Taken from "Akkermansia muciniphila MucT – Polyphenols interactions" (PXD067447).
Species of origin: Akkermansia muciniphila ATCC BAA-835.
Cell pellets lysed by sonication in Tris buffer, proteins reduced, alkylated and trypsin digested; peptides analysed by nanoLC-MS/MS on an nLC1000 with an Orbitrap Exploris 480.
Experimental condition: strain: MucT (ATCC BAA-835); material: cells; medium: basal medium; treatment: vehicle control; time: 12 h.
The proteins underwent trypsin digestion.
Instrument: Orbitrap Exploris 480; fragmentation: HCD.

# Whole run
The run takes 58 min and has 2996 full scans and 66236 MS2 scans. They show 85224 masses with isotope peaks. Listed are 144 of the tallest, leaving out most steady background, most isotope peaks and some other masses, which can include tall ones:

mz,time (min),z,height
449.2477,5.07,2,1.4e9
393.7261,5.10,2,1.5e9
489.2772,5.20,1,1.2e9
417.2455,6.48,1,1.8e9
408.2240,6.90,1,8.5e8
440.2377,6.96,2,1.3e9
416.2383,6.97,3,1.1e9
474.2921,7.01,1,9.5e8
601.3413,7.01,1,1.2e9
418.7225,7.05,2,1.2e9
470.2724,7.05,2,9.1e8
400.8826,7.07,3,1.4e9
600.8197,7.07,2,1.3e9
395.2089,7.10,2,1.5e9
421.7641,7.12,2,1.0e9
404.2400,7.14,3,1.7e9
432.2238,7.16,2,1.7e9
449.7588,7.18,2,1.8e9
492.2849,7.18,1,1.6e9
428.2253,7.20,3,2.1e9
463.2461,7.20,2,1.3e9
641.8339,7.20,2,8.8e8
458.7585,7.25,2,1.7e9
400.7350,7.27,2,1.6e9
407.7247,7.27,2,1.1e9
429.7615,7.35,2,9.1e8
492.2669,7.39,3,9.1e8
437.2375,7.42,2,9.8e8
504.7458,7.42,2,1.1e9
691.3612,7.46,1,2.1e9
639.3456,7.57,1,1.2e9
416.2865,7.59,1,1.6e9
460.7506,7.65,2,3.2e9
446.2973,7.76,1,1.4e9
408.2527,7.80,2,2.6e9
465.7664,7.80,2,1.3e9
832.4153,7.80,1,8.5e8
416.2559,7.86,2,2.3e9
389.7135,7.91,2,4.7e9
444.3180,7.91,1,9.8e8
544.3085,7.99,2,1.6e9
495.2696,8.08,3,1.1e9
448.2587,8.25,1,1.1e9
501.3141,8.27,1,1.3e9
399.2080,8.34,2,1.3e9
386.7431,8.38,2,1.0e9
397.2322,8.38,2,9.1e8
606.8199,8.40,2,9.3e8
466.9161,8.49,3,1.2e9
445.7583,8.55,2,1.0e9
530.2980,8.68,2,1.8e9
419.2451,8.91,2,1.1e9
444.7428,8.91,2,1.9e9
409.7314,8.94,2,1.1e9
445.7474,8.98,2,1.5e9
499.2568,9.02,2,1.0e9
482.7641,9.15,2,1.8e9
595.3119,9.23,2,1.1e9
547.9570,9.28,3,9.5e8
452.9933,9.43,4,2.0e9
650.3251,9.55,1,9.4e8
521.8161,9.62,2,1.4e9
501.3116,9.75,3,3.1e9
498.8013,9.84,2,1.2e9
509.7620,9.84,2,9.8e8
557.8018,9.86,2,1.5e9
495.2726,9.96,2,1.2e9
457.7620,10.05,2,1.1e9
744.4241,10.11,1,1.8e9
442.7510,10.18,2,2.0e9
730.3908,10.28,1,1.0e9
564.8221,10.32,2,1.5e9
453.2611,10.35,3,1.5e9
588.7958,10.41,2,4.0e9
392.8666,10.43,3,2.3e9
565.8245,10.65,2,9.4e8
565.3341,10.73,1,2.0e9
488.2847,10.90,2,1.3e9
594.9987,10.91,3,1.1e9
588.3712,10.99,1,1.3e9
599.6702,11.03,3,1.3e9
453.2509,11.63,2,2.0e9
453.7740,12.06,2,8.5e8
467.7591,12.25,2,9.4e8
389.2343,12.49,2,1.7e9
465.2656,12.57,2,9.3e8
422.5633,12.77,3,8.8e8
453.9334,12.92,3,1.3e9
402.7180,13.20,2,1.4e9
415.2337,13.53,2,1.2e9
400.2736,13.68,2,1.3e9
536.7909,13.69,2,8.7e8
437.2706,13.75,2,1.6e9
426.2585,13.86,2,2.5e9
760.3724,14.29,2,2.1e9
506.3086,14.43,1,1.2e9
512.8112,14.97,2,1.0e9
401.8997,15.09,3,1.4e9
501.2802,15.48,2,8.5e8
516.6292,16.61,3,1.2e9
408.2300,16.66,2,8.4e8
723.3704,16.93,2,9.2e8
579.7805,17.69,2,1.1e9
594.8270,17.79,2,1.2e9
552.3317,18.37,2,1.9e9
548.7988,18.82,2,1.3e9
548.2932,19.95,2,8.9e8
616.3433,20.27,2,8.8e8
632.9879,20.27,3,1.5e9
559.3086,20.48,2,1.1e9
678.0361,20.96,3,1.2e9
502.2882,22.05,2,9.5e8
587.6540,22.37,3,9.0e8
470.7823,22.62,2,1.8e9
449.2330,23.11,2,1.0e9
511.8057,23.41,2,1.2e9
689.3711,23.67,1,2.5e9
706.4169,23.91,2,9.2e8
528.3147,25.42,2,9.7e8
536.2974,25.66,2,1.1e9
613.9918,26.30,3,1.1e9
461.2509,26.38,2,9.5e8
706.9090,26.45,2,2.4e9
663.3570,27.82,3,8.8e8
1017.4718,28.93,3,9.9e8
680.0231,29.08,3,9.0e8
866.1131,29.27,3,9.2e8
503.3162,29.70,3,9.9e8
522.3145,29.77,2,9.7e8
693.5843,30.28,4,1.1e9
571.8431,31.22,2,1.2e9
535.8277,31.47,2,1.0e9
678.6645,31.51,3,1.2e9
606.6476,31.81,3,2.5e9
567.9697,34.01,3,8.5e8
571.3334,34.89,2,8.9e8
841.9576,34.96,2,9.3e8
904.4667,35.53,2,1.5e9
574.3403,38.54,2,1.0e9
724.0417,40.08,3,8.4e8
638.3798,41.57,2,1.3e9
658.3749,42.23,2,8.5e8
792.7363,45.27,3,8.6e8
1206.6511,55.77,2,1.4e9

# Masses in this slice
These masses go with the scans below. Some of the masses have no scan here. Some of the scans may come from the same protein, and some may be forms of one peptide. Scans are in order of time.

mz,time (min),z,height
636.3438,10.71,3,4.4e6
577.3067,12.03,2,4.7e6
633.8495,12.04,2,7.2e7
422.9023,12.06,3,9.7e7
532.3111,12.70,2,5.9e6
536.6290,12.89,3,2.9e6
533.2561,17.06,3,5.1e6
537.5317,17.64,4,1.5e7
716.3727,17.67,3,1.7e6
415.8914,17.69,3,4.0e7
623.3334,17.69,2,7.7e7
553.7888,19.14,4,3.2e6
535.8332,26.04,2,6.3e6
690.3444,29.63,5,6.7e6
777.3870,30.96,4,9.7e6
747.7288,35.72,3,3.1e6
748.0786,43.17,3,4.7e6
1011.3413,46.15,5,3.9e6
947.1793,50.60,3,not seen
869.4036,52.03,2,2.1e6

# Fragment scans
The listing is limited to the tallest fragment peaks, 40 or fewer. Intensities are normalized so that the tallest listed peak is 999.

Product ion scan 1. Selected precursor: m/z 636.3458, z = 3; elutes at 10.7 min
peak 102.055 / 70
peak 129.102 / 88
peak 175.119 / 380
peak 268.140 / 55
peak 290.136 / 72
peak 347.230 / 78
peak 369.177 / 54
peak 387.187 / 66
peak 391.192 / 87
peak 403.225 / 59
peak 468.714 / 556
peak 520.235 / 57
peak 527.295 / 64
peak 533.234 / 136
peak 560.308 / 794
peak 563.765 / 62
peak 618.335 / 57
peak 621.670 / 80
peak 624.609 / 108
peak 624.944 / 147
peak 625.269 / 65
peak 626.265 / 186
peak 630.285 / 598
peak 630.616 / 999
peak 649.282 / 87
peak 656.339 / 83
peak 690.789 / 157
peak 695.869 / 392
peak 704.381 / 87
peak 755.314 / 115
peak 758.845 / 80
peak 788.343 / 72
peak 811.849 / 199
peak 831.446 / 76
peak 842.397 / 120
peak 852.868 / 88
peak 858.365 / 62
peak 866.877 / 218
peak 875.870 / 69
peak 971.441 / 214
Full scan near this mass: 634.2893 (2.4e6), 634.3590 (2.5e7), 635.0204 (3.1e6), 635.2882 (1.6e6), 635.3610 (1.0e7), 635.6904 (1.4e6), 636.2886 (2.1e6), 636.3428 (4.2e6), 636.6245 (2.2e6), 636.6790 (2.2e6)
Suggested sequence: LDSAIPGRQPGRNTTPAR
Estimated confidence: possible, 60%
Protein: 2-alkenal reductase (Amuc_0669, B2UPX1), if the peptide is right
Fragment annotation:
peak 102.055 / 70 ?
peak 129.102 / 88 ?
peak 175.119 / 380 y1+
peak 268.140 / 55 ?
peak 290.136 / 72 ?
peak 347.230 / 78 ?
peak 369.177 / 54 b4-H2O+
peak 387.187 / 66 b4+
peak 391.192 / 87 ?
peak 403.225 / 59 ?
peak 468.714 / 556 ?
peak 520.235 / 57 ?
peak 527.295 / 64 y5-H2O+
peak 533.234 / 136 ?
peak 560.308 / 794 y16+++
peak 563.765 / 62 ?
peak 618.335 / 57 y11-H2O++
peak 621.670 / 80 ?
peak 624.609 / 108 ?
peak 624.944 / 147 ?
peak 625.269 / 65 ?
peak 626.265 / 186 ?
peak 630.285 / 598 ?
peak 630.616 / 999 ?
peak 649.282 / 87 ?
peak 656.339 / 83 ?
peak 690.789 / 157 ?
peak 695.869 / 392 y13-NH3++
peak 704.381 / 87 y13++
peak 755.314 / 115 ?
peak 758.845 / 80 ?
peak 788.343 / 72 ?
peak 811.849 / 199 ?
peak 831.446 / 76 b16++
peak 842.397 / 120 ?
peak 852.868 / 88 ?
peak 858.365 / 62 ?
peak 866.877 / 218 ?
peak 875.870 / 69 ?
peak 971.441 / 214 ?
Probable co-eluting peptide: QRIEEGEEMREESER (3+, m/z 636.29): y3+ 391.192, y4+ 520.235, y5+ 649.282, b5+ 656.339, b7+ 842.397, b8+ 971.441

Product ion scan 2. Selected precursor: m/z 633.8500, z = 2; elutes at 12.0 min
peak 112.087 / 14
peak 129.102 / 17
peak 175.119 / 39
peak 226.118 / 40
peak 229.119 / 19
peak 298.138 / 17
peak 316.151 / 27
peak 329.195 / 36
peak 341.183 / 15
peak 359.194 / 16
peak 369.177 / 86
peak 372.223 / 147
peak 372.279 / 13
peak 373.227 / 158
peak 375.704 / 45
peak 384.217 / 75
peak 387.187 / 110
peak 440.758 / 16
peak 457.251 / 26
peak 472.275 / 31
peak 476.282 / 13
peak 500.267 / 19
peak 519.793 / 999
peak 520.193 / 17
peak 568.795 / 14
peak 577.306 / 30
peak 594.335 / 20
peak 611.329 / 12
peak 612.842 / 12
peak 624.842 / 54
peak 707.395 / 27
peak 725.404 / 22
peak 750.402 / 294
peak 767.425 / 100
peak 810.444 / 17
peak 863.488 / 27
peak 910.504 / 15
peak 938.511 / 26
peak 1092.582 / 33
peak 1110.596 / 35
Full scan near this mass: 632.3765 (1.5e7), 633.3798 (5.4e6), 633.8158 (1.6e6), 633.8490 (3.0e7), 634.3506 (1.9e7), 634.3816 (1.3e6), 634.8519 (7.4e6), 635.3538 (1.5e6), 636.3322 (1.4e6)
Suggested sequence: LDSAIPGRQPGR
Estimated confidence: confident, 99%
Protein: 2-alkenal reductase (Amuc_0669, B2UPX1)
Fragment annotation:
peak 112.087 / 14 Imm-R-NH3
peak 129.102 / 17 ?
peak 175.119 / 39 y1+
peak 226.118 / 40 QP internal
peak 229.119 / 19 b2+
peak 298.138 / 17 b3-H2O+
peak 316.151 / 27 b3+
peak 329.195 / 36 y3+
peak 341.183 / 15 ?
peak 359.194 / 16 a4+
peak 369.177 / 86 b4-H2O+
peak 372.223 / 147 ?
peak 372.279 / 13 ?
peak 373.227 / 158 ?
peak 375.704 / 45 y7-NH3++
peak 384.217 / 75 y7++
peak 387.187 / 110 b4+
peak 440.758 / 16 y8++
peak 457.251 / 26 y4+
peak 472.275 / 31 a5+
peak 476.282 / 13 y9++
peak 500.267 / 19 b5+
peak 519.793 / 999 y10++
peak 520.193 / 17 ?
peak 568.795 / 14 y11-NH3++
peak 577.306 / 30 y11++
peak 594.335 / 20 ?
peak 611.329 / 12 ?
peak 612.842 / 12 ?
peak 624.842 / 54 precursor-H2O++
peak 707.395 / 27 ?
peak 725.404 / 22 ?
peak 750.402 / 294 y7-NH3+
peak 767.425 / 100 y7+
peak 810.444 / 17 b8+
peak 863.488 / 27 y8-NH3+
peak 910.504 / 15 a9+
peak 938.511 / 26 b9+
peak 1092.582 / 33 b11+
peak 1110.596 / 35 ?

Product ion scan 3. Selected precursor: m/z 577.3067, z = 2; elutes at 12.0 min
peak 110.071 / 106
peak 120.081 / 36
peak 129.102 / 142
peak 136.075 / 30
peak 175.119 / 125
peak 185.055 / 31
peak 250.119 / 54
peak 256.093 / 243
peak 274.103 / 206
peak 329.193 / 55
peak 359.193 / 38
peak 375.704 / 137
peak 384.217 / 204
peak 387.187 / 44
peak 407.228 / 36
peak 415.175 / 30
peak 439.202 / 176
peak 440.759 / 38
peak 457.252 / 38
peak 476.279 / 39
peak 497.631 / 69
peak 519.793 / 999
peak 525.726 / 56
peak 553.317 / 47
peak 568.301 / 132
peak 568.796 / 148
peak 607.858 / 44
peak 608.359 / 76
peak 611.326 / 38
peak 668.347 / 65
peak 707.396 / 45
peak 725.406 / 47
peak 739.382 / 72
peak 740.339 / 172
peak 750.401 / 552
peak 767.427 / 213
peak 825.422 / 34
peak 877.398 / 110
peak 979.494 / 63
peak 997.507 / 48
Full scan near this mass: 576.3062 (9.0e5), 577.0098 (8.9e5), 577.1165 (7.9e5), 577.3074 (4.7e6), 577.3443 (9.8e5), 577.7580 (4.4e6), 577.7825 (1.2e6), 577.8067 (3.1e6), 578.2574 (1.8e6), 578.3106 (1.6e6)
Compared with scan 2, the neutral mass is about 113.09 Da lighter. Recurring here: scan 2's y1+, y3+, y4+, y7+, y7++, y8++, y9++ and y10++. Moved by the same mass: scan 2's b4+ to 274.103 (b3+ here), b5+ to 387.187 (b4+ here), b9+ to 825.422 (b8+ here), b11+ to 979.494 (b10+ here).
Suggested sequence: DSAIPGRQPGR
Estimated confidence: confident, 99%
Protein: 2-alkenal reductase (Amuc_0669, B2UPX1)
Fragment annotation:
peak 110.071 / 106 ?
peak 120.081 / 36 ?
peak 129.102 / 142 ?
peak 136.075 / 30 ?
peak 175.119 / 125 y1+
peak 185.055 / 31 b2-H2O+
peak 250.119 / 54 ?
peak 256.093 / 243 b3-H2O+
peak 274.103 / 206 b3+
peak 329.193 / 55 y3+
peak 359.193 / 38 a4+
peak 375.704 / 137 y7-NH3++
peak 384.217 / 204 y7++
peak 387.187 / 44 b4+
peak 407.228 / 36 ?
peak 415.175 / 30 ?
peak 439.202 / 176 ?
peak 440.759 / 38 y8++
peak 457.252 / 38 y4+
peak 476.279 / 39 y9++
peak 497.631 / 69 ?
peak 519.793 / 999 y10++
peak 525.726 / 56 ?
peak 553.317 / 47 ?
peak 568.301 / 132 precursor-H2O++
peak 568.796 / 148 precursor-NH3++
peak 607.858 / 44 ?
peak 608.359 / 76 ?
peak 611.326 / 38 ?
peak 668.347 / 65 ?
peak 707.396 / 45 ?
peak 725.406 / 47 ?
peak 739.382 / 72 ?
peak 740.339 / 172 ?
peak 750.401 / 552 y7-NH3+
peak 767.427 / 213 y7+
peak 825.422 / 34 b8+
peak 877.398 / 110 ?
peak 979.494 / 63 b10+
peak 997.507 / 48 ?

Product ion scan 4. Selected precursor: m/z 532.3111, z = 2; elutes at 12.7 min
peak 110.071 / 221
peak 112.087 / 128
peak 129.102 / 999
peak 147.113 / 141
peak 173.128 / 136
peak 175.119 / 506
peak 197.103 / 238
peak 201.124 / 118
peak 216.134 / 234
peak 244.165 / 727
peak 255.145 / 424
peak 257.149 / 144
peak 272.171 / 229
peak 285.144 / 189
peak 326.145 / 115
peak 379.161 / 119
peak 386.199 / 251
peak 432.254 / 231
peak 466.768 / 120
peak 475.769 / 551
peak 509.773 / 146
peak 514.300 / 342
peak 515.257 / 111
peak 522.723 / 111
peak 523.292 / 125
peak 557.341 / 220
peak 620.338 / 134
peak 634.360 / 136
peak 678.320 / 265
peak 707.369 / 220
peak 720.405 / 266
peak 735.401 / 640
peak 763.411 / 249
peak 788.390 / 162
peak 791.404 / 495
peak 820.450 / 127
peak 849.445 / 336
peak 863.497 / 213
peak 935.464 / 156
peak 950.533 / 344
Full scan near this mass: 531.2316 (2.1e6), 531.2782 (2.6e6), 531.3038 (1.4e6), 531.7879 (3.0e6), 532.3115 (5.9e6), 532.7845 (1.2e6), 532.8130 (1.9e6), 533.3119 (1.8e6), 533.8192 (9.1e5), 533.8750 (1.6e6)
Suggested sequence: ISKTYNIPK
Estimated confidence: confident, 99%
Protein: 2-alkenal reductase (Amuc_0669, B2UPX1)
Fragment annotation:
peak 110.071 / 221 ?
peak 112.087 / 128 ?
peak 129.102 / 999 y1-H2O+
peak 147.113 / 141 y1+
peak 173.128 / 136 a2+
peak 175.119 / 506 ?
peak 197.103 / 238 ?
peak 201.124 / 118 b2+
peak 216.134 / 234 ?
peak 244.165 / 727 y2+
peak 255.145 / 424 ?
peak 257.149 / 144 ?
peak 272.171 / 229 ?
peak 285.144 / 189 ?
peak 326.145 / 115 ?
peak 379.161 / 119 TYN internal
peak 386.199 / 251 ?
peak 432.254 / 231 y7++
peak 466.768 / 120 y8-H2O++
peak 475.769 / 551 y8++
peak 509.773 / 146 ?
peak 514.300 / 342 ?
peak 515.257 / 111 ?
peak 522.723 / 111 ?
peak 523.292 / 125 ?
peak 557.341 / 220 ?
peak 620.338 / 134 ?
peak 634.360 / 136 y5+
peak 678.320 / 265 ?
peak 707.369 / 220 b6+
peak 720.405 / 266 ?
peak 735.401 / 640 y6+
peak 763.411 / 249 ?
peak 788.390 / 162 ?
peak 791.404 / 495 ?
peak 820.450 / 127 b7+
peak 849.445 / 336 ?
peak 863.497 / 213 y7+
peak 935.464 / 156 ?
peak 950.533 / 344 y8+
Probable co-eluting peptide: GREYTALPR (2+, m/z 531.79): y1+ 175.119, y2+ 272.171, y5+ 557.341, b6+ 678.320, y6+ 720.405, b7+ 791.404, y7+ 849.445

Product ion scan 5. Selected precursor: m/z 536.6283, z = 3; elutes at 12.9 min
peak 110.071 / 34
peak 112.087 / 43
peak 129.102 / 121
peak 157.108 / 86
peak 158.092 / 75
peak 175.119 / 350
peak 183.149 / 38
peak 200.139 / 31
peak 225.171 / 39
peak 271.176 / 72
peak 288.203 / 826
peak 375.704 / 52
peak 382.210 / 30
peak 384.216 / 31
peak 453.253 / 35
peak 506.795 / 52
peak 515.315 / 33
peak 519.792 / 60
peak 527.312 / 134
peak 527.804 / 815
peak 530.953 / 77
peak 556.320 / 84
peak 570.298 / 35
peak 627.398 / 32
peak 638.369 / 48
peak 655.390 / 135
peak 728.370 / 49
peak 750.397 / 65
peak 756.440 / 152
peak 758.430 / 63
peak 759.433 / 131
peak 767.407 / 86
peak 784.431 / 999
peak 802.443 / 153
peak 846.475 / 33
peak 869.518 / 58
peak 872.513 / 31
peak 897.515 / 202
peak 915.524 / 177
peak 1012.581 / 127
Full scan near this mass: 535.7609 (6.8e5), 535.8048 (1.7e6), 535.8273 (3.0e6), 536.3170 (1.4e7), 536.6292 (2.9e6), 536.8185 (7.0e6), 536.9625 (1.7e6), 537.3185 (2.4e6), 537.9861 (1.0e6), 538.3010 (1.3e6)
Relative to scan 2, this peptide measures about 341.18 Da heavier. The peaks in common include scan 2's y1+, y7++ and y10++. Moved by the same mass: scan 2's b2+ to 570.298 (b5+ here), b4+ to 728.370 (b7+ here).
Suggested sequence: NARLDSAIPGRQPGR
Estimated confidence: probable, 90%
Protein: 2-alkenal reductase (Amuc_0669, B2UPX1)
Fragment annotation:
peak 110.071 / 34 ?
peak 112.087 / 43 Imm-R-NH3
peak 129.102 / 121 ?
peak 157.108 / 86 y1-H2O+
peak 158.092 / 75 a2+
peak 175.119 / 350 y1+
peak 183.149 / 38 ?
peak 200.139 / 31 ?
peak 225.171 / 39 ?
peak 271.176 / 72 ?
peak 288.203 / 826 ?
peak 375.704 / 52 y7-NH3++
peak 382.210 / 30 ?
peak 384.216 / 31 y7++
peak 453.253 / 35 ?
peak 506.795 / 52 ?
peak 515.315 / 33 ?
peak 519.792 / 60 y10++
peak 527.312 / 134 ?
peak 527.804 / 815 ?
peak 530.953 / 77 precursor-NH3+++
peak 556.320 / 84 ?
peak 570.298 / 35 b5+
peak 627.398 / 32 ?
peak 638.369 / 48 ?
peak 655.390 / 135 ?
peak 728.370 / 49 b7+
peak 750.397 / 65 y7-NH3+
peak 756.440 / 152 ?
peak 758.430 / 63 ?
peak 759.433 / 131 ?
peak 767.407 / 86 ?
peak 784.431 / 999 ?
peak 802.443 / 153 ?
peak 846.475 / 33 ?
peak 869.518 / 58 ?
peak 872.513 / 31 ?
peak 897.515 / 202 ?
peak 915.524 / 177 ?
peak 1012.581 / 127 ?

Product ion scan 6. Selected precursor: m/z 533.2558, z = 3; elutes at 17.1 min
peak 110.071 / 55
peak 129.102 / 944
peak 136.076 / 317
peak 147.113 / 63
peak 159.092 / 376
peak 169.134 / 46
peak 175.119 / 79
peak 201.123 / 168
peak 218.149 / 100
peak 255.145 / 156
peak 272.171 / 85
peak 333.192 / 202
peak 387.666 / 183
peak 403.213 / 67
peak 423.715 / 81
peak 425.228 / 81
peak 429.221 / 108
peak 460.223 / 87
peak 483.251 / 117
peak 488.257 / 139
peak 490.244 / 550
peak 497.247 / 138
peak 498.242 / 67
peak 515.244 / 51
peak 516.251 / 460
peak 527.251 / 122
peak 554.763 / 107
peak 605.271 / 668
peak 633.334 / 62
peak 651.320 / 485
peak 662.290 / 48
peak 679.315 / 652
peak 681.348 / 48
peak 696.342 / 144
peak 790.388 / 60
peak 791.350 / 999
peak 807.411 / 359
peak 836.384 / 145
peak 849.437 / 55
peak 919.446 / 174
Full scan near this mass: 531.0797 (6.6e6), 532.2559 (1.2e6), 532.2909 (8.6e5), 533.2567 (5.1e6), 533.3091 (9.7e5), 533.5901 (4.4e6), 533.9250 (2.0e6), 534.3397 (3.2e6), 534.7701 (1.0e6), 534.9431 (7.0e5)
Suggested sequence: RGTNSYKWDSMPR
Estimated confidence: confident, 99%
Protein: cysteine-S-conjugate beta-lyase (Amuc_1798, B2UN05)
Fragment annotation:
peak 110.071 / 55 ?
peak 129.102 / 944 ?
peak 136.076 / 317 Imm-Y
peak 147.113 / 63 ?
peak 159.092 / 376 Imm-W
peak 169.134 / 46 ?
peak 175.119 / 79 y1+
peak 201.123 / 168 ?
peak 218.149 / 100 ?
peak 255.145 / 156 y2-NH3+
peak 272.171 / 85 y2+
peak 333.192 / 202 ?
peak 387.666 / 183 y6-NH3++
peak 403.213 / 67 y3+
peak 423.715 / 81 ?
peak 425.228 / 81 ?
peak 429.221 / 108 b4+
peak 460.223 / 87 y7++
peak 483.251 / 117 ?
peak 488.257 / 139 a5+
peak 490.244 / 550 y4+
peak 497.247 / 138 b8++
peak 498.242 / 67 b5-H2O+
peak 515.244 / 51 ?
peak 516.251 / 460 b5+
peak 527.251 / 122 precursor-H2O+++
peak 554.763 / 107 b9++
peak 605.271 / 668 y5+
peak 633.334 / 62 ?
peak 651.320 / 485 a6+
peak 662.290 / 48 b6-NH3+
peak 679.315 / 652 b6+
peak 681.348 / 48 ?
peak 696.342 / 144 ?
peak 790.388 / 60 b7-NH3+
peak 791.350 / 999 y6+
peak 807.411 / 359 b7+
peak 836.384 / 145 ?
peak 849.437 / 55 ?
peak 919.446 / 174 y7+

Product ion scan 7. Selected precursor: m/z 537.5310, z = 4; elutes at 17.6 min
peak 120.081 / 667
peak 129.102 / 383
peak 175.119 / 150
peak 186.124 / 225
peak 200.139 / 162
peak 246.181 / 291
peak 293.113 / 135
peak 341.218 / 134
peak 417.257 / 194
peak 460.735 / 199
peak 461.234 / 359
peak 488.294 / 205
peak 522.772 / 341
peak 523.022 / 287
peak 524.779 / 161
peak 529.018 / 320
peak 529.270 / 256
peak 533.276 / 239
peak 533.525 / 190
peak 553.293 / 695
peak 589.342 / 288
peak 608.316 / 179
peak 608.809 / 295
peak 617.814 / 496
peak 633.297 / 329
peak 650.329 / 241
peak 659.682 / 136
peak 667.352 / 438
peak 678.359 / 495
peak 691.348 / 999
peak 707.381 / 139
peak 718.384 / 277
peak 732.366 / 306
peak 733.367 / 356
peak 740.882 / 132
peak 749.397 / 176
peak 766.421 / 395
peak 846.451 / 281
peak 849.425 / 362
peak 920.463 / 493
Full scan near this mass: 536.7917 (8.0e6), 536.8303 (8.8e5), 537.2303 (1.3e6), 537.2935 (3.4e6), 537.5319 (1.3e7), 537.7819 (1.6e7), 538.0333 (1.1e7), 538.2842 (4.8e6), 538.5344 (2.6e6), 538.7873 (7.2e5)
Suggested sequence: NGERPLVFEGKAMETANKR
Estimated confidence: confident, 99%
Protein: 2-alkenal reductase (Amuc_0669, B2UPX1)
Fragment annotation:
peak 120.081 / 667 Imm-F
peak 129.102 / 383 ?
peak 175.119 / 150 y1+
peak 186.124 / 225 GK internal
peak 200.139 / 162 KA internal
peak 246.181 / 291 ?
peak 293.113 / 135 ?
peak 341.218 / 134 ?
peak 417.257 / 194 y3+
peak 460.735 / 199 y8++
peak 461.234 / 359 y12+++
peak 488.294 / 205 y4+
peak 522.772 / 341 ?
peak 523.022 / 287 ?
peak 524.779 / 161 y9++
peak 529.018 / 320 ?
peak 529.270 / 256 ?
peak 533.276 / 239 precursor-NH3++++
peak 533.525 / 190 precursor-NH3++++ 13C
peak 553.293 / 695 y10++
peak 589.342 / 288 y5+
peak 608.316 / 179 ?
peak 608.809 / 295 y11-H2O++
peak 617.814 / 496 y11++
peak 633.297 / 329 ?
peak 650.329 / 241 b6-NH3+
peak 659.682 / 136 ?
peak 667.352 / 438 b6+
peak 678.359 / 495 y18+++
peak 691.348 / 999 y12++
peak 707.381 / 139 ?
peak 718.384 / 277 y6+
peak 732.366 / 306 y13-NH3++
peak 733.367 / 356 ?
peak 740.882 / 132 y13++
peak 749.397 / 176 b7-NH3+
peak 766.421 / 395 b7+
peak 846.451 / 281 ?
peak 849.425 / 362 y7+
peak 920.463 / 493 y8+

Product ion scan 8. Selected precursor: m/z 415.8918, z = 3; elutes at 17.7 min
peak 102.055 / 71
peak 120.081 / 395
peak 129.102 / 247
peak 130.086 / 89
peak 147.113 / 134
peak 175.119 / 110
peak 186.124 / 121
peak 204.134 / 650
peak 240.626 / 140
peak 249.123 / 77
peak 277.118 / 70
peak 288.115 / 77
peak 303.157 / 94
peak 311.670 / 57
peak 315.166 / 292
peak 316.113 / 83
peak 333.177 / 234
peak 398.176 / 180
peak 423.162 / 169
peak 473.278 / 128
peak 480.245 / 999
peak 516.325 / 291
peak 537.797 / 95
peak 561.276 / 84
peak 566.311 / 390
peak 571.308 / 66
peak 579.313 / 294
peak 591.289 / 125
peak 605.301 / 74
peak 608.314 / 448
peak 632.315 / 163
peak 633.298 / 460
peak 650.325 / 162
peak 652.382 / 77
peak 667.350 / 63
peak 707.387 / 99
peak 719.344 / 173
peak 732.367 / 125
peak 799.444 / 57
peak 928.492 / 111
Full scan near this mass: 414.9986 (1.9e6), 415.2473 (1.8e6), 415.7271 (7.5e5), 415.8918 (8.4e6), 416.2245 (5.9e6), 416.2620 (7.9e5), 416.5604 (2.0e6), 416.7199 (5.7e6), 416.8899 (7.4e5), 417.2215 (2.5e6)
Suggested sequence: NGERPLVFEGK
Estimated confidence: confident, 99%
Protein: 2-alkenal reductase (Amuc_0669, B2UPX1)
Fragment annotation:
peak 102.055 / 71 Imm-E
peak 120.081 / 395 Imm-F
peak 129.102 / 247 y1-H2O+
peak 130.086 / 89 y1-NH3+
peak 147.113 / 134 y1+
peak 175.119 / 110 ?
peak 186.124 / 121 y2-H2O+
peak 204.134 / 650 y2+
peak 240.626 / 140 y4++
peak 249.123 / 77 FE-CO internal
peak 277.118 / 70 FE internal
peak 288.115 / 77 ?
peak 303.157 / 94 ?
peak 311.670 / 57 ?
peak 315.166 / 292 y3-H2O+
peak 316.113 / 83 ?
peak 333.177 / 234 y3+
peak 398.176 / 180 ?
peak 423.162 / 169 ?
peak 473.278 / 128 y8++
peak 480.245 / 999 y4+
peak 516.325 / 291 ?
peak 537.797 / 95 y9++
peak 561.276 / 84 ?
peak 566.311 / 390 y10++
peak 571.308 / 66 ?
peak 579.313 / 294 y5+
peak 591.289 / 125 ?
peak 605.301 / 74 ?
peak 608.314 / 448 ?
peak 632.315 / 163 ?
peak 633.298 / 460 ?
peak 650.325 / 162 b6-NH3+
peak 652.382 / 77 ?
peak 667.350 / 63 b6+
peak 707.387 / 99 ?
peak 719.344 / 173 ?
peak 732.367 / 125 ?
peak 799.444 / 57 ?
peak 928.492 / 111 ?

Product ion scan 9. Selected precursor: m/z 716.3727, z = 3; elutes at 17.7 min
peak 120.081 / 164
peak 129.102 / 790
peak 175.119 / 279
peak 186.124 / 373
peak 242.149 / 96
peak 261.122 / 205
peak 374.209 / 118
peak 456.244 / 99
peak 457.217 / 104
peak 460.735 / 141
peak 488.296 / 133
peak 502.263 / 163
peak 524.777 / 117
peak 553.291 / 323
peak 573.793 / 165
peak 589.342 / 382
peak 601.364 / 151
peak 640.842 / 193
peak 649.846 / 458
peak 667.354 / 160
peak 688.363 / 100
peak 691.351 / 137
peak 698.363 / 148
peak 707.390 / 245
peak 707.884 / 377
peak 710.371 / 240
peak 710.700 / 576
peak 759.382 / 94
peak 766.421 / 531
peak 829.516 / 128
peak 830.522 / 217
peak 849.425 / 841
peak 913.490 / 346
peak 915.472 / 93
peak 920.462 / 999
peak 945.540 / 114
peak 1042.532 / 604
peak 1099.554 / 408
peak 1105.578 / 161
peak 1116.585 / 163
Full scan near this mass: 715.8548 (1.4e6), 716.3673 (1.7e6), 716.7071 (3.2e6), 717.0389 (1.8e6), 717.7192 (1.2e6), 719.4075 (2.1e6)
Same neutral mass as scan 7, in a different charge state and at about the same time. Shared peaks include that scan's y4+, y5+, y7+, y8+, y8++, y9++, y10++ and y12++.
Suggested sequence: NGERPLVFEGKAMETANKR
Estimated confidence: confident, 99%
Protein: 2-alkenal reductase (Amuc_0669, B2UPX1)
Fragment annotation:
peak 120.081 / 164 Imm-F
peak 129.102 / 790 ?
peak 175.119 / 279 y1+
peak 186.124 / 373 GK internal
peak 242.149 / 96 ?
peak 261.122 / 205 ?
peak 374.209 / 118 ?
peak 456.244 / 99 ?
peak 457.217 / 104 b4+
peak 460.735 / 141 y8++
peak 488.296 / 133 y4+
peak 502.263 / 163 ?
peak 524.777 / 117 y9++
peak 553.291 / 323 y10++
peak 573.793 / 165 ?
peak 589.342 / 382 y5+
peak 601.364 / 151 ?
peak 640.842 / 193 b12-H2O++
peak 649.846 / 458 b12++
peak 667.354 / 160 b6+
peak 688.363 / 100 ?
peak 691.351 / 137 y12++
peak 698.363 / 148 ?
peak 707.390 / 245 ?
peak 707.884 / 377 ?
peak 710.371 / 240 precursor-H2O+++
peak 710.700 / 576 precursor-NH3+++
peak 759.382 / 94 ?
peak 766.421 / 531 b7+
peak 829.516 / 128 ?
peak 830.522 / 217 ?
peak 849.425 / 841 y7+
peak 913.490 / 346 b8+
peak 915.472 / 93 ?
peak 920.462 / 999 y8+
peak 945.540 / 114 ?
peak 1042.532 / 604 b9+
peak 1099.554 / 408 b10+
peak 1105.578 / 161 y10+
peak 1116.585 / 163 ?

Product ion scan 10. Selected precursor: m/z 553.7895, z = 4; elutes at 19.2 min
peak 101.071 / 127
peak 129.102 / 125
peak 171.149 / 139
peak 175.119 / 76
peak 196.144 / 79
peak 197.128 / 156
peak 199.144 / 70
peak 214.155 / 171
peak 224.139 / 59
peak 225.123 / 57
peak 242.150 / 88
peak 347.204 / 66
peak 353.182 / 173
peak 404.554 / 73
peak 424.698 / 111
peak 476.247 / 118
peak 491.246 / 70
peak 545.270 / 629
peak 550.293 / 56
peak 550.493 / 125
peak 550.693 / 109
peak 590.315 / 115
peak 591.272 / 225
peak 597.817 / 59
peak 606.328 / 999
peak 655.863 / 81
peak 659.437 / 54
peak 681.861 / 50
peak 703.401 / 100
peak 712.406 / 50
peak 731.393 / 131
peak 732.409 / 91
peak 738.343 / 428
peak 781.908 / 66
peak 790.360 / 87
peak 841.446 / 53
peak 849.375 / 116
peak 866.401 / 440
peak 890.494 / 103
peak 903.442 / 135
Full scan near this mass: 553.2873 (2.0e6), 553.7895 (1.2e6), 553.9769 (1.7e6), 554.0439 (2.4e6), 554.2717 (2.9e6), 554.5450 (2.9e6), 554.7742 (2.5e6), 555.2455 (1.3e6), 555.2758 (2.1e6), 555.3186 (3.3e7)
Suggested sequence: no peptide assigned
Some peaks fit a peptide that may have been co-isolated: QIQFDETAR (2+, m/z 554.27): y1+ 175.119, b2+ 242.150, y3+ 347.204, y4+ 476.247, y5+ 591.272, y6+ 738.343, y7+ 866.401

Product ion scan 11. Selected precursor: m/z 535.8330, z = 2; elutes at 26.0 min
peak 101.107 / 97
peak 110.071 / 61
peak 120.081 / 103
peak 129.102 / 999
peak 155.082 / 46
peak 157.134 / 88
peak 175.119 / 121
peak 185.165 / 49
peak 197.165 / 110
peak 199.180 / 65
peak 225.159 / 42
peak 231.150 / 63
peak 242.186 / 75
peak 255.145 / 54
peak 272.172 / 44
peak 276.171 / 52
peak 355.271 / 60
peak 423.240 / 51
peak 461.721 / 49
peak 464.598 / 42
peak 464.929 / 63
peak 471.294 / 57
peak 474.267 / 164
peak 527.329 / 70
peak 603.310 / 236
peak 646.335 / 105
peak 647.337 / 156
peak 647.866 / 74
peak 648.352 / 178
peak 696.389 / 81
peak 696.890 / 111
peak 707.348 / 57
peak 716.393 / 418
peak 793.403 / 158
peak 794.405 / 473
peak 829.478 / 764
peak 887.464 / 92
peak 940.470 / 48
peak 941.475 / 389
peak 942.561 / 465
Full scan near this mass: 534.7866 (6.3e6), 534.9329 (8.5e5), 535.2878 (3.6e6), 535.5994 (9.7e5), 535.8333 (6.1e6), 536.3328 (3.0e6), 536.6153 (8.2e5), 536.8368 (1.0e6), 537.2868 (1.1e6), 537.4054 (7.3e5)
Suggested sequence: KLLLEGLER
Estimated confidence: confident, 99%
Protein: cysteine-S-conjugate beta-lyase (Amuc_1798, B2UN05)
Fragment annotation:
peak 101.107 / 97 a1+
peak 110.071 / 61 ?
peak 120.081 / 103 ?
peak 129.102 / 999 ?
peak 155.082 / 46 ?
peak 157.134 / 88 ?
peak 175.119 / 121 y1+
peak 185.165 / 49 ?
peak 197.165 / 110 ?
peak 199.180 / 65 ?
peak 225.159 / 42 b2-NH3+
peak 231.150 / 63 ?
peak 242.186 / 75 b2+
peak 255.145 / 54 ?
peak 272.172 / 44 ?
peak 276.171 / 52 ?
peak 355.271 / 60 b3+
peak 423.240 / 51 ?
peak 461.721 / 49 ?
peak 464.598 / 42 ?
peak 464.929 / 63 ?
peak 471.294 / 57 ?
peak 474.267 / 164 y4+
peak 527.329 / 70 ?
peak 603.310 / 236 y5+
peak 646.335 / 105 ?
peak 647.337 / 156 ?
peak 647.866 / 74 ?
peak 648.352 / 178 ?
peak 696.389 / 81 ?
peak 696.890 / 111 ?
peak 707.348 / 57 ?
peak 716.393 / 418 y6+
peak 793.403 / 158 ?
peak 794.405 / 473 ?
peak 829.478 / 764 y7+
peak 887.464 / 92 ?
peak 940.470 / 48 ?
peak 941.475 / 389 ?
peak 942.561 / 465 y8+
Probable co-eluting peptide: KFFGMSVPR (2+, m/z 534.79): y2+ 272.172, b2+ 276.171, b3+ 423.240, y6+ 646.335, y7+ 793.403, y8+ 940.470

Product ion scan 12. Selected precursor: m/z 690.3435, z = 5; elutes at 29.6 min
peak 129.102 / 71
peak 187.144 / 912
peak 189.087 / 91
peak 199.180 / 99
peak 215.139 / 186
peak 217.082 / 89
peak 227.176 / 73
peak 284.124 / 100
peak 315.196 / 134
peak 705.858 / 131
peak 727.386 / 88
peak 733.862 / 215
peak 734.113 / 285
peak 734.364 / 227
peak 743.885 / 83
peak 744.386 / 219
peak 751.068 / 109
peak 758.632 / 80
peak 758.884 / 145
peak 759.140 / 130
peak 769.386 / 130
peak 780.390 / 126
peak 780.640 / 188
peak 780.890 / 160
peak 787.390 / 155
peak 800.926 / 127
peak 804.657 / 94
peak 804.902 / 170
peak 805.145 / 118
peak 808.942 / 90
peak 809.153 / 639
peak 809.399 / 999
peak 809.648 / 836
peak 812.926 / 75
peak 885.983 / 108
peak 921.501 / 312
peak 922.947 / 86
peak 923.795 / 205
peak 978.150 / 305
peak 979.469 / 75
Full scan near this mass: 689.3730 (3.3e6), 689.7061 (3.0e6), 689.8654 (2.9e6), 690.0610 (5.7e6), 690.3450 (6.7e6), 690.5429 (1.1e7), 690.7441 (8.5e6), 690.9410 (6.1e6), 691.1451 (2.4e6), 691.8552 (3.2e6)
Suggested sequence: TIDSVYSTSLRELNASHYTEAEVHDLRNAR
Estimated confidence: possible, 60%
Protein: AI-2E family transporter (Amuc_0120, B2ULS1), if the peptide is right
Fragment annotation:
peak 129.102 / 71 ?
peak 187.144 / 912 a2+
peak 189.087 / 91 ?
peak 199.180 / 99 ?
peak 215.139 / 186 b2+
peak 217.082 / 89 ?
peak 227.176 / 73 ?
peak 284.124 / 100 ?
peak 315.196 / 134 y5++
peak 705.858 / 131 y12++
peak 727.386 / 88 y6-NH3+
peak 733.862 / 215 ?
peak 734.113 / 285 ?
peak 734.364 / 227 ?
peak 743.885 / 83 ?
peak 744.386 / 219 ?
peak 751.068 / 109 ?
peak 758.632 / 80 ?
peak 758.884 / 145 ?
peak 759.140 / 130 ?
peak 769.386 / 130 ?
peak 780.390 / 126 ?
peak 780.640 / 188 ?
peak 780.890 / 160 ?
peak 787.390 / 155 y13++
peak 800.926 / 127 ?
peak 804.657 / 94 ?
peak 804.902 / 170 ?
peak 805.145 / 118 ?
peak 808.942 / 90 ?
peak 809.153 / 639 ?
peak 809.399 / 999 ?
peak 809.648 / 836 ?
peak 812.926 / 75 ?
peak 885.983 / 108 ?
peak 921.501 / 312 ?
peak 922.947 / 86 ?
peak 923.795 / 205 y24+++
peak 978.150 / 305 ?
peak 979.469 / 75 ?

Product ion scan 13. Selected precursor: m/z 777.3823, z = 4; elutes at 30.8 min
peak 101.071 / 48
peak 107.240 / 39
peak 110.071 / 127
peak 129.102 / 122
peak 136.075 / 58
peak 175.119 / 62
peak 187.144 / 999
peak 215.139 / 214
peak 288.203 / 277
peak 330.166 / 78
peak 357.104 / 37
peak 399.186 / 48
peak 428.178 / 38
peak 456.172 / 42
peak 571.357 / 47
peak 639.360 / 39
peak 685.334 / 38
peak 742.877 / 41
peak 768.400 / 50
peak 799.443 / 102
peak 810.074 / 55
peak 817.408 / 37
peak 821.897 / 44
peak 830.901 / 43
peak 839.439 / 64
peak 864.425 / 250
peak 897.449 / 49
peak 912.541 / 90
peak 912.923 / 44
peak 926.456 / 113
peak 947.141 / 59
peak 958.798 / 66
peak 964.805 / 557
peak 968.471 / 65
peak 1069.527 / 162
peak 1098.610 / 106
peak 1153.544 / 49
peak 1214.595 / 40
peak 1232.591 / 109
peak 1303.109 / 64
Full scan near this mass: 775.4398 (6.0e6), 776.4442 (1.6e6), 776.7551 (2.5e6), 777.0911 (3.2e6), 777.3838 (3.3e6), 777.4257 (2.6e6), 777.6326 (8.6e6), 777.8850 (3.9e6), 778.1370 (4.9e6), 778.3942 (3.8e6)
Suggested sequence: TIDSVYSTSLRELNASHYTEAEVHDLR
Estimated confidence: confident, 99%
Protein: AI-2E family transporter (Amuc_0120, B2ULS1)
Fragment annotation:
peak 101.071 / 48 ?
peak 107.240 / 39 ?
peak 110.071 / 127 Imm-H
peak 129.102 / 122 ?
peak 136.075 / 58 Imm-Y
peak 175.119 / 62 y1+
peak 187.144 / 999 a2+
peak 215.139 / 214 b2+
peak 288.203 / 277 y2+
peak 330.166 / 78 b3+
peak 357.104 / 37 ?
peak 399.186 / 48 b4-H2O+
peak 428.178 / 38 ?
peak 456.172 / 42 ?
peak 571.357 / 47 ?
peak 639.360 / 39 y5+
peak 685.334 / 38 y11++
peak 742.877 / 41 ?
peak 768.400 / 50 y6+
peak 799.443 / 102 ?
peak 810.074 / 55 y21+++
peak 817.408 / 37 b15-NH3++
peak 821.897 / 44 ?
peak 830.901 / 43 ?
peak 839.439 / 64 y7+
peak 864.425 / 250 y22+++
peak 897.449 / 49 y23+++
peak 912.541 / 90 ?
peak 912.923 / 44 ?
peak 926.456 / 113 y24+++
peak 947.141 / 59 ?
peak 958.798 / 66 ?
peak 964.805 / 557 y25+++
peak 968.471 / 65 y8+
peak 1069.527 / 162 y9+
peak 1098.610 / 106 ?
peak 1153.544 / 49 ?
peak 1214.595 / 40 y21++
peak 1232.591 / 109 y10+
peak 1303.109 / 64 ?

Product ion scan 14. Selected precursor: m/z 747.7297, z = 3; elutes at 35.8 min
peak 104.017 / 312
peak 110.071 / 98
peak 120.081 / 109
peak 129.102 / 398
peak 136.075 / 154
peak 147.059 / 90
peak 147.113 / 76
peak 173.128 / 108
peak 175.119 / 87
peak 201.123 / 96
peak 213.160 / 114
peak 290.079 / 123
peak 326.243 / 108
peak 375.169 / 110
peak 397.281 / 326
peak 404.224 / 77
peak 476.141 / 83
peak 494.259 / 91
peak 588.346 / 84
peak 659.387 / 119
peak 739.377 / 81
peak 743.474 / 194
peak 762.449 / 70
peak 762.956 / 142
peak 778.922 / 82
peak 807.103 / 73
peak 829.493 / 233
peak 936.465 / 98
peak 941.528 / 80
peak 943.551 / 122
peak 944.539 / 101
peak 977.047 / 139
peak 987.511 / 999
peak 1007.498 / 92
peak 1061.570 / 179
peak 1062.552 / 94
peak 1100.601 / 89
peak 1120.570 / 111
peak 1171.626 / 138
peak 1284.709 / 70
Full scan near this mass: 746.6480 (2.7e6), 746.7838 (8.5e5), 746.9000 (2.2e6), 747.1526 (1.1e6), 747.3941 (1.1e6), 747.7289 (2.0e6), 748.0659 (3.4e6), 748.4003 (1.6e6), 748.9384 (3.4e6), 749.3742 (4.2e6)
Suggested sequence: unknown

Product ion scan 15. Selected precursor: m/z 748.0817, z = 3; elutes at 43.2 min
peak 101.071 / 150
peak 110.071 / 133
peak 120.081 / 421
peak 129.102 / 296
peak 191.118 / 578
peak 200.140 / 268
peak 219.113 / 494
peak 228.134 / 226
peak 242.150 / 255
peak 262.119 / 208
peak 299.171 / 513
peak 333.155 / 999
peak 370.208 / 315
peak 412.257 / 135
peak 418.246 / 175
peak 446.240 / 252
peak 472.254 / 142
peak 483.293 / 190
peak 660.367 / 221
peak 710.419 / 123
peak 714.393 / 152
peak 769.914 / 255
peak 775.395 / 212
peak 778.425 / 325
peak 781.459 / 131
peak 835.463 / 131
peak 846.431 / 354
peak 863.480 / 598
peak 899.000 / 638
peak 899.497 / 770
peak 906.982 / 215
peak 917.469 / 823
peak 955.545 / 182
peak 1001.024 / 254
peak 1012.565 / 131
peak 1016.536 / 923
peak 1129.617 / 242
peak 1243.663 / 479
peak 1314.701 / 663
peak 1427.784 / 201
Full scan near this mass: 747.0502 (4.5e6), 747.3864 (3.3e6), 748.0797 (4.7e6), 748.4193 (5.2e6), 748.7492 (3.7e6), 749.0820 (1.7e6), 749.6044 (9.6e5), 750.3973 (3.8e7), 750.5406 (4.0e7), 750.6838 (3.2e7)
Suggested sequence: AFNLAGIQIANIVAADEEVRK
Estimated confidence: confident, 99%
Protein: cysteine-S-conjugate beta-lyase (Amuc_1798, B2UN05)
Fragment annotation:
peak 101.071 / 150 Imm-Q
peak 110.071 / 133 ?
peak 120.081 / 421 Imm-F
peak 129.102 / 296 y1-H2O+
peak 191.118 / 578 a2+
peak 200.140 / 268 NL-CO internal
peak 219.113 / 494 b2+
peak 228.134 / 226 NL internal
peak 242.150 / 255 IQ internal
peak 262.119 / 208 FN internal
peak 299.171 / 513 NLA internal
peak 333.155 / 999 b3+
peak 370.208 / 315 AGIQ internal
peak 412.257 / 135 GIQI internal
peak 418.246 / 175 a4+
peak 446.240 / 252 b4+
peak 472.254 / 142 ?
peak 483.293 / 190 ?
peak 660.367 / 221 y5+
peak 710.419 / 123 ?
peak 714.393 / 152 y13++
peak 769.914 / 255 y14-NH3++
peak 775.395 / 212 y6+
peak 778.425 / 325 y14++
peak 781.459 / 131 ?
peak 835.463 / 131 ?
peak 846.431 / 354 y7+
peak 863.480 / 598 y16++
peak 899.000 / 638 y17++
peak 899.497 / 770 y17++ 13C
peak 906.982 / 215 ?
peak 917.469 / 823 y8+
peak 955.545 / 182 y18++
peak 1001.024 / 254 ?
peak 1012.565 / 131 y19++
peak 1016.536 / 923 y9+
peak 1129.617 / 242 y10+
peak 1243.663 / 479 y11+
peak 1314.701 / 663 y12+
peak 1427.784 / 201 y13+

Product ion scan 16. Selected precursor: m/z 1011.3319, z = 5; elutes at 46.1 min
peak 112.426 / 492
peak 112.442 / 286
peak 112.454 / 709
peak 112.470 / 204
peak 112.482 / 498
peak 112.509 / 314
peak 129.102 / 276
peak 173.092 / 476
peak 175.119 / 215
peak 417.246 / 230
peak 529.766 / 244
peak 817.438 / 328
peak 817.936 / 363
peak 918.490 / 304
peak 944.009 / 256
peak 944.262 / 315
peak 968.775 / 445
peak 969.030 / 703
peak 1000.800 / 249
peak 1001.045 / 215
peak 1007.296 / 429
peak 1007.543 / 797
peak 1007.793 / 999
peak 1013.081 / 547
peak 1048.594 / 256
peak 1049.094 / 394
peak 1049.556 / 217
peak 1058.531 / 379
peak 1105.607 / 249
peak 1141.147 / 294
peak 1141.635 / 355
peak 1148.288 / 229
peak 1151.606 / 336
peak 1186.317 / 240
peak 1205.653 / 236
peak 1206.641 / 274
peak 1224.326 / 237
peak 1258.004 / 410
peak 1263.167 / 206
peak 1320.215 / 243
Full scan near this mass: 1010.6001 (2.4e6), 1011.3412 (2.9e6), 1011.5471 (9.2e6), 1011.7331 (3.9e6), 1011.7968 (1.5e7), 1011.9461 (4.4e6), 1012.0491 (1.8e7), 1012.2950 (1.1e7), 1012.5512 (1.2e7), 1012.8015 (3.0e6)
Suggested sequence: unassigned

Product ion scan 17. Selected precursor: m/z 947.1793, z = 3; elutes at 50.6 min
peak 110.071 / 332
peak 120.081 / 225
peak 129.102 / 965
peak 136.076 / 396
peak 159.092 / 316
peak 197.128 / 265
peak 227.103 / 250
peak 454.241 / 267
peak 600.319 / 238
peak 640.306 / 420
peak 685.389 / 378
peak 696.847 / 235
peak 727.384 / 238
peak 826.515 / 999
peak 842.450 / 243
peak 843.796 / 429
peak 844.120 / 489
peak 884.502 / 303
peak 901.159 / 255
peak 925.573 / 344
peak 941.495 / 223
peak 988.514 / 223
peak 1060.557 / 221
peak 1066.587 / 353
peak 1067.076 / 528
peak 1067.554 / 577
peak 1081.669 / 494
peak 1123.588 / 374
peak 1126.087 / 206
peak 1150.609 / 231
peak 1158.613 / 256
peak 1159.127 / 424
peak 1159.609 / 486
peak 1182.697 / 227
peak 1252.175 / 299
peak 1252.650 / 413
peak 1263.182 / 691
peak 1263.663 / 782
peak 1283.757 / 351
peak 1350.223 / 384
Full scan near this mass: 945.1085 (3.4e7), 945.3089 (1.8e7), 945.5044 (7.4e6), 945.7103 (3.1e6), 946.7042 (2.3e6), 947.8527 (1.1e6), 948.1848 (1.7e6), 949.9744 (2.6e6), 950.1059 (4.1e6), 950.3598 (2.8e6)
Suggested sequence: HGWKINPEWMIYTTGVVPALSAVIR with an M+1 precursor
Estimated confidence: probable, 90%
Protein: cysteine-S-conjugate beta-lyase (Amuc_1798, B2UN05)
Fragment annotation:
peak 110.071 / 332 Imm-H
peak 120.081 / 225 ?
peak 129.102 / 965 ?
peak 136.076 / 396 Imm-Y
peak 159.092 / 316 Imm-W
peak 197.128 / 265 ?
peak 227.103 / 250 ?
peak 454.241 / 267 ?
peak 600.319 / 238 ?
peak 640.306 / 420 b10++
peak 685.389 / 378 ?
peak 696.847 / 235 b11++
peak 727.384 / 238 ?
peak 826.515 / 999 y8+
peak 842.450 / 243 ?
peak 843.796 / 429 ?
peak 844.120 / 489 ?
peak 884.502 / 303 ?
peak 901.159 / 255 y24+++
peak 925.573 / 344 y9+
peak 941.495 / 223 ?
peak 988.514 / 223 ?
peak 1060.557 / 221 ?
peak 1066.587 / 353 ?
peak 1067.076 / 528 ?
peak 1067.554 / 577 ?
peak 1081.669 / 494 y11+
peak 1123.588 / 374 ?
peak 1126.087 / 206 ?
peak 1150.609 / 231 ?
peak 1158.613 / 256 ?
peak 1159.127 / 424 ?
peak 1159.609 / 486 ?
peak 1182.697 / 227 y12+
peak 1252.175 / 299 ?
peak 1252.650 / 413 ?
peak 1263.182 / 691 ?
peak 1263.663 / 782 ?
peak 1283.757 / 351 y13+
peak 1350.223 / 384 ?

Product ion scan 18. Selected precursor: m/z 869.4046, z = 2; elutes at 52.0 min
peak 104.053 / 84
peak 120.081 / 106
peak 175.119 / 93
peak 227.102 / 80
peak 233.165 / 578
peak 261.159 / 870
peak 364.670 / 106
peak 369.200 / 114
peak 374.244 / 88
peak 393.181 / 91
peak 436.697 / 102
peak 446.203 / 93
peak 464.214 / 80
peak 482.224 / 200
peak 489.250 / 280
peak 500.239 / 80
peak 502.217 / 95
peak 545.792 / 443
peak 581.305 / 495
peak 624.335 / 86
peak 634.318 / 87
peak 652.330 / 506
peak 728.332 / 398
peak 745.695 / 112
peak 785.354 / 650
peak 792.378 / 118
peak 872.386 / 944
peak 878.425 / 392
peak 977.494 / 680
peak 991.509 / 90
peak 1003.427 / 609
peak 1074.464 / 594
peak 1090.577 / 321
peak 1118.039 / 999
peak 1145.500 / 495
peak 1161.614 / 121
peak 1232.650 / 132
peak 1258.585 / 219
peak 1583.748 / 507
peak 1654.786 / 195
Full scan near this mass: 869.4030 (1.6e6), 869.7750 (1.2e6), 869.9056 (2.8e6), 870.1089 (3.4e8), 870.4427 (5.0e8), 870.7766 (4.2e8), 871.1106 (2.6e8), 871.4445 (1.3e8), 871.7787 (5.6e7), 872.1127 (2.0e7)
Suggested sequence: EDILPMWVADMDFR
Estimated confidence: possible, 60%
Protein: cysteine-S-conjugate beta-lyase (Amuc_1798, B2UN05), if the peptide is right
Fragment annotation:
peak 104.053 / 84 Imm-M
peak 120.081 / 106 Imm-F
peak 175.119 / 93 y1+
peak 227.102 / 80 ?
peak 233.165 / 578 ?
peak 261.159 / 870 ?
peak 364.670 / 106 ?
peak 369.200 / 114 ?
peak 374.244 / 88 ?
peak 393.181 / 91 ?
peak 436.697 / 102 ?
peak 446.203 / 93 ?
peak 464.214 / 80 ?
peak 482.224 / 200 ?
peak 489.250 / 280 ?
peak 500.239 / 80 ?
peak 502.217 / 95 ?
peak 545.792 / 443 ?
peak 581.305 / 495 ?
peak 624.335 / 86 ?
peak 634.318 / 87 ?
peak 652.330 / 506 ?
peak 728.332 / 398 ?
peak 745.695 / 112 ?
peak 785.354 / 650 ?
peak 792.378 / 118 ?
peak 872.386 / 944 ?
peak 878.425 / 392 ?
peak 977.494 / 680 ?
peak 991.509 / 90 ?
peak 1003.427 / 609 ?
peak 1074.464 / 594 ?
peak 1090.577 / 321 ?
peak 1118.039 / 999 ?
peak 1145.500 / 495 ?
peak 1161.614 / 121 ?
peak 1232.650 / 132 ?
peak 1258.585 / 219 ?
peak 1583.748 / 507 ?
peak 1654.786 / 195 ?
Probable co-eluting peptide: LFIPGPTEVAPEVLAAMSGPMMGHR (3+, m/z 870.11): b2+ 261.159, y3+ 369.200, b3+ 374.244, y4+ 500.239, y6+ 728.332, y7+ 785.354, y8+ 872.386, y9+ 1003.427, y10+ 1074.464, y11+ 1145.500, y12+ 1258.585, y15+ 1583.748, y16+ 1654.786

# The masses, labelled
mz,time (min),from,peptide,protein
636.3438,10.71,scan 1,LDSAIPGRQPGRNTTPAR (uncertain),"2-alkenal reductase (B2UPX1), if the peptide is right"
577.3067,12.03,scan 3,DSAIPGRQPGR,2-alkenal reductase (B2UPX1)
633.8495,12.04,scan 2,LDSAIPGRQPGR,2-alkenal reductase (B2UPX1)
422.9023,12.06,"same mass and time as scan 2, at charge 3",LDSAIPGRQPGR,2-alkenal reductase (B2UPX1)
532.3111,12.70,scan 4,ISKTYNIPK,2-alkenal reductase (B2UPX1)
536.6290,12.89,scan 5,NARLDSAIPGRQPGR,2-alkenal reductase (B2UPX1)
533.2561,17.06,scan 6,RGTNSYKWDSMPR,cysteine-S-conjugate beta-lyase (B2UN05)
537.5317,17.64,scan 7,NGERPLVFEGKAMETANKR,2-alkenal reductase (B2UPX1)
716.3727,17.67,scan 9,NGERPLVFEGKAMETANKR,2-alkenal reductase (B2UPX1)
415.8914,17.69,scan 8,NGERPLVFEGK,2-alkenal reductase (B2UPX1)
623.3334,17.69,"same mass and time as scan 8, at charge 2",NGERPLVFEGK,2-alkenal reductase (B2UPX1)
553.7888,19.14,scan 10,not assigned,-
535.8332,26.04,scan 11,KLLLEGLER,cysteine-S-conjugate beta-lyase (B2UN05)
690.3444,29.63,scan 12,TIDSVYSTSLRELNASHYTEAEVHDLRNAR (uncertain),"AI-2E family transporter (B2ULS1), if the peptide is right"
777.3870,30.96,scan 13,TIDSVYSTSLRELNASHYTEAEVHDLR,AI-2E family transporter (B2ULS1)
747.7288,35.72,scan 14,not assigned,-
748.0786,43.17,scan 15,AFNLAGIQIANIVAADEEVRK,cysteine-S-conjugate beta-lyase (B2UN05)
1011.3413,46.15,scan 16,not assigned,-
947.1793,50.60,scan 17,HGWKINPEWMIYTTGVVPALSAVIR with an M+1 precursor,cysteine-S-conjugate beta-lyase (B2UN05)
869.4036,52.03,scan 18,EDILPMWVADMDFR (uncertain),"cysteine-S-conjugate beta-lyase (B2UN05), if the peptide is right"

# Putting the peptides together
- Scans 2, 3, 4, 5, 7, 8 and 9: 6 peptides of 2-alkenal reductase (Amuc_0669, B2UPX1). These scans cover residues 476-518 of its 524 residues. Scan 1 may belong here too.
- Scans 6, 11, 15 and 17: 4 peptides of cysteine-S-conjugate beta-lyase (Amuc_1798, B2UN05). These scans cover residues 12-24, 77-101, 233-253 and 371-379 of its 401 residues. Scan 18 may belong here too.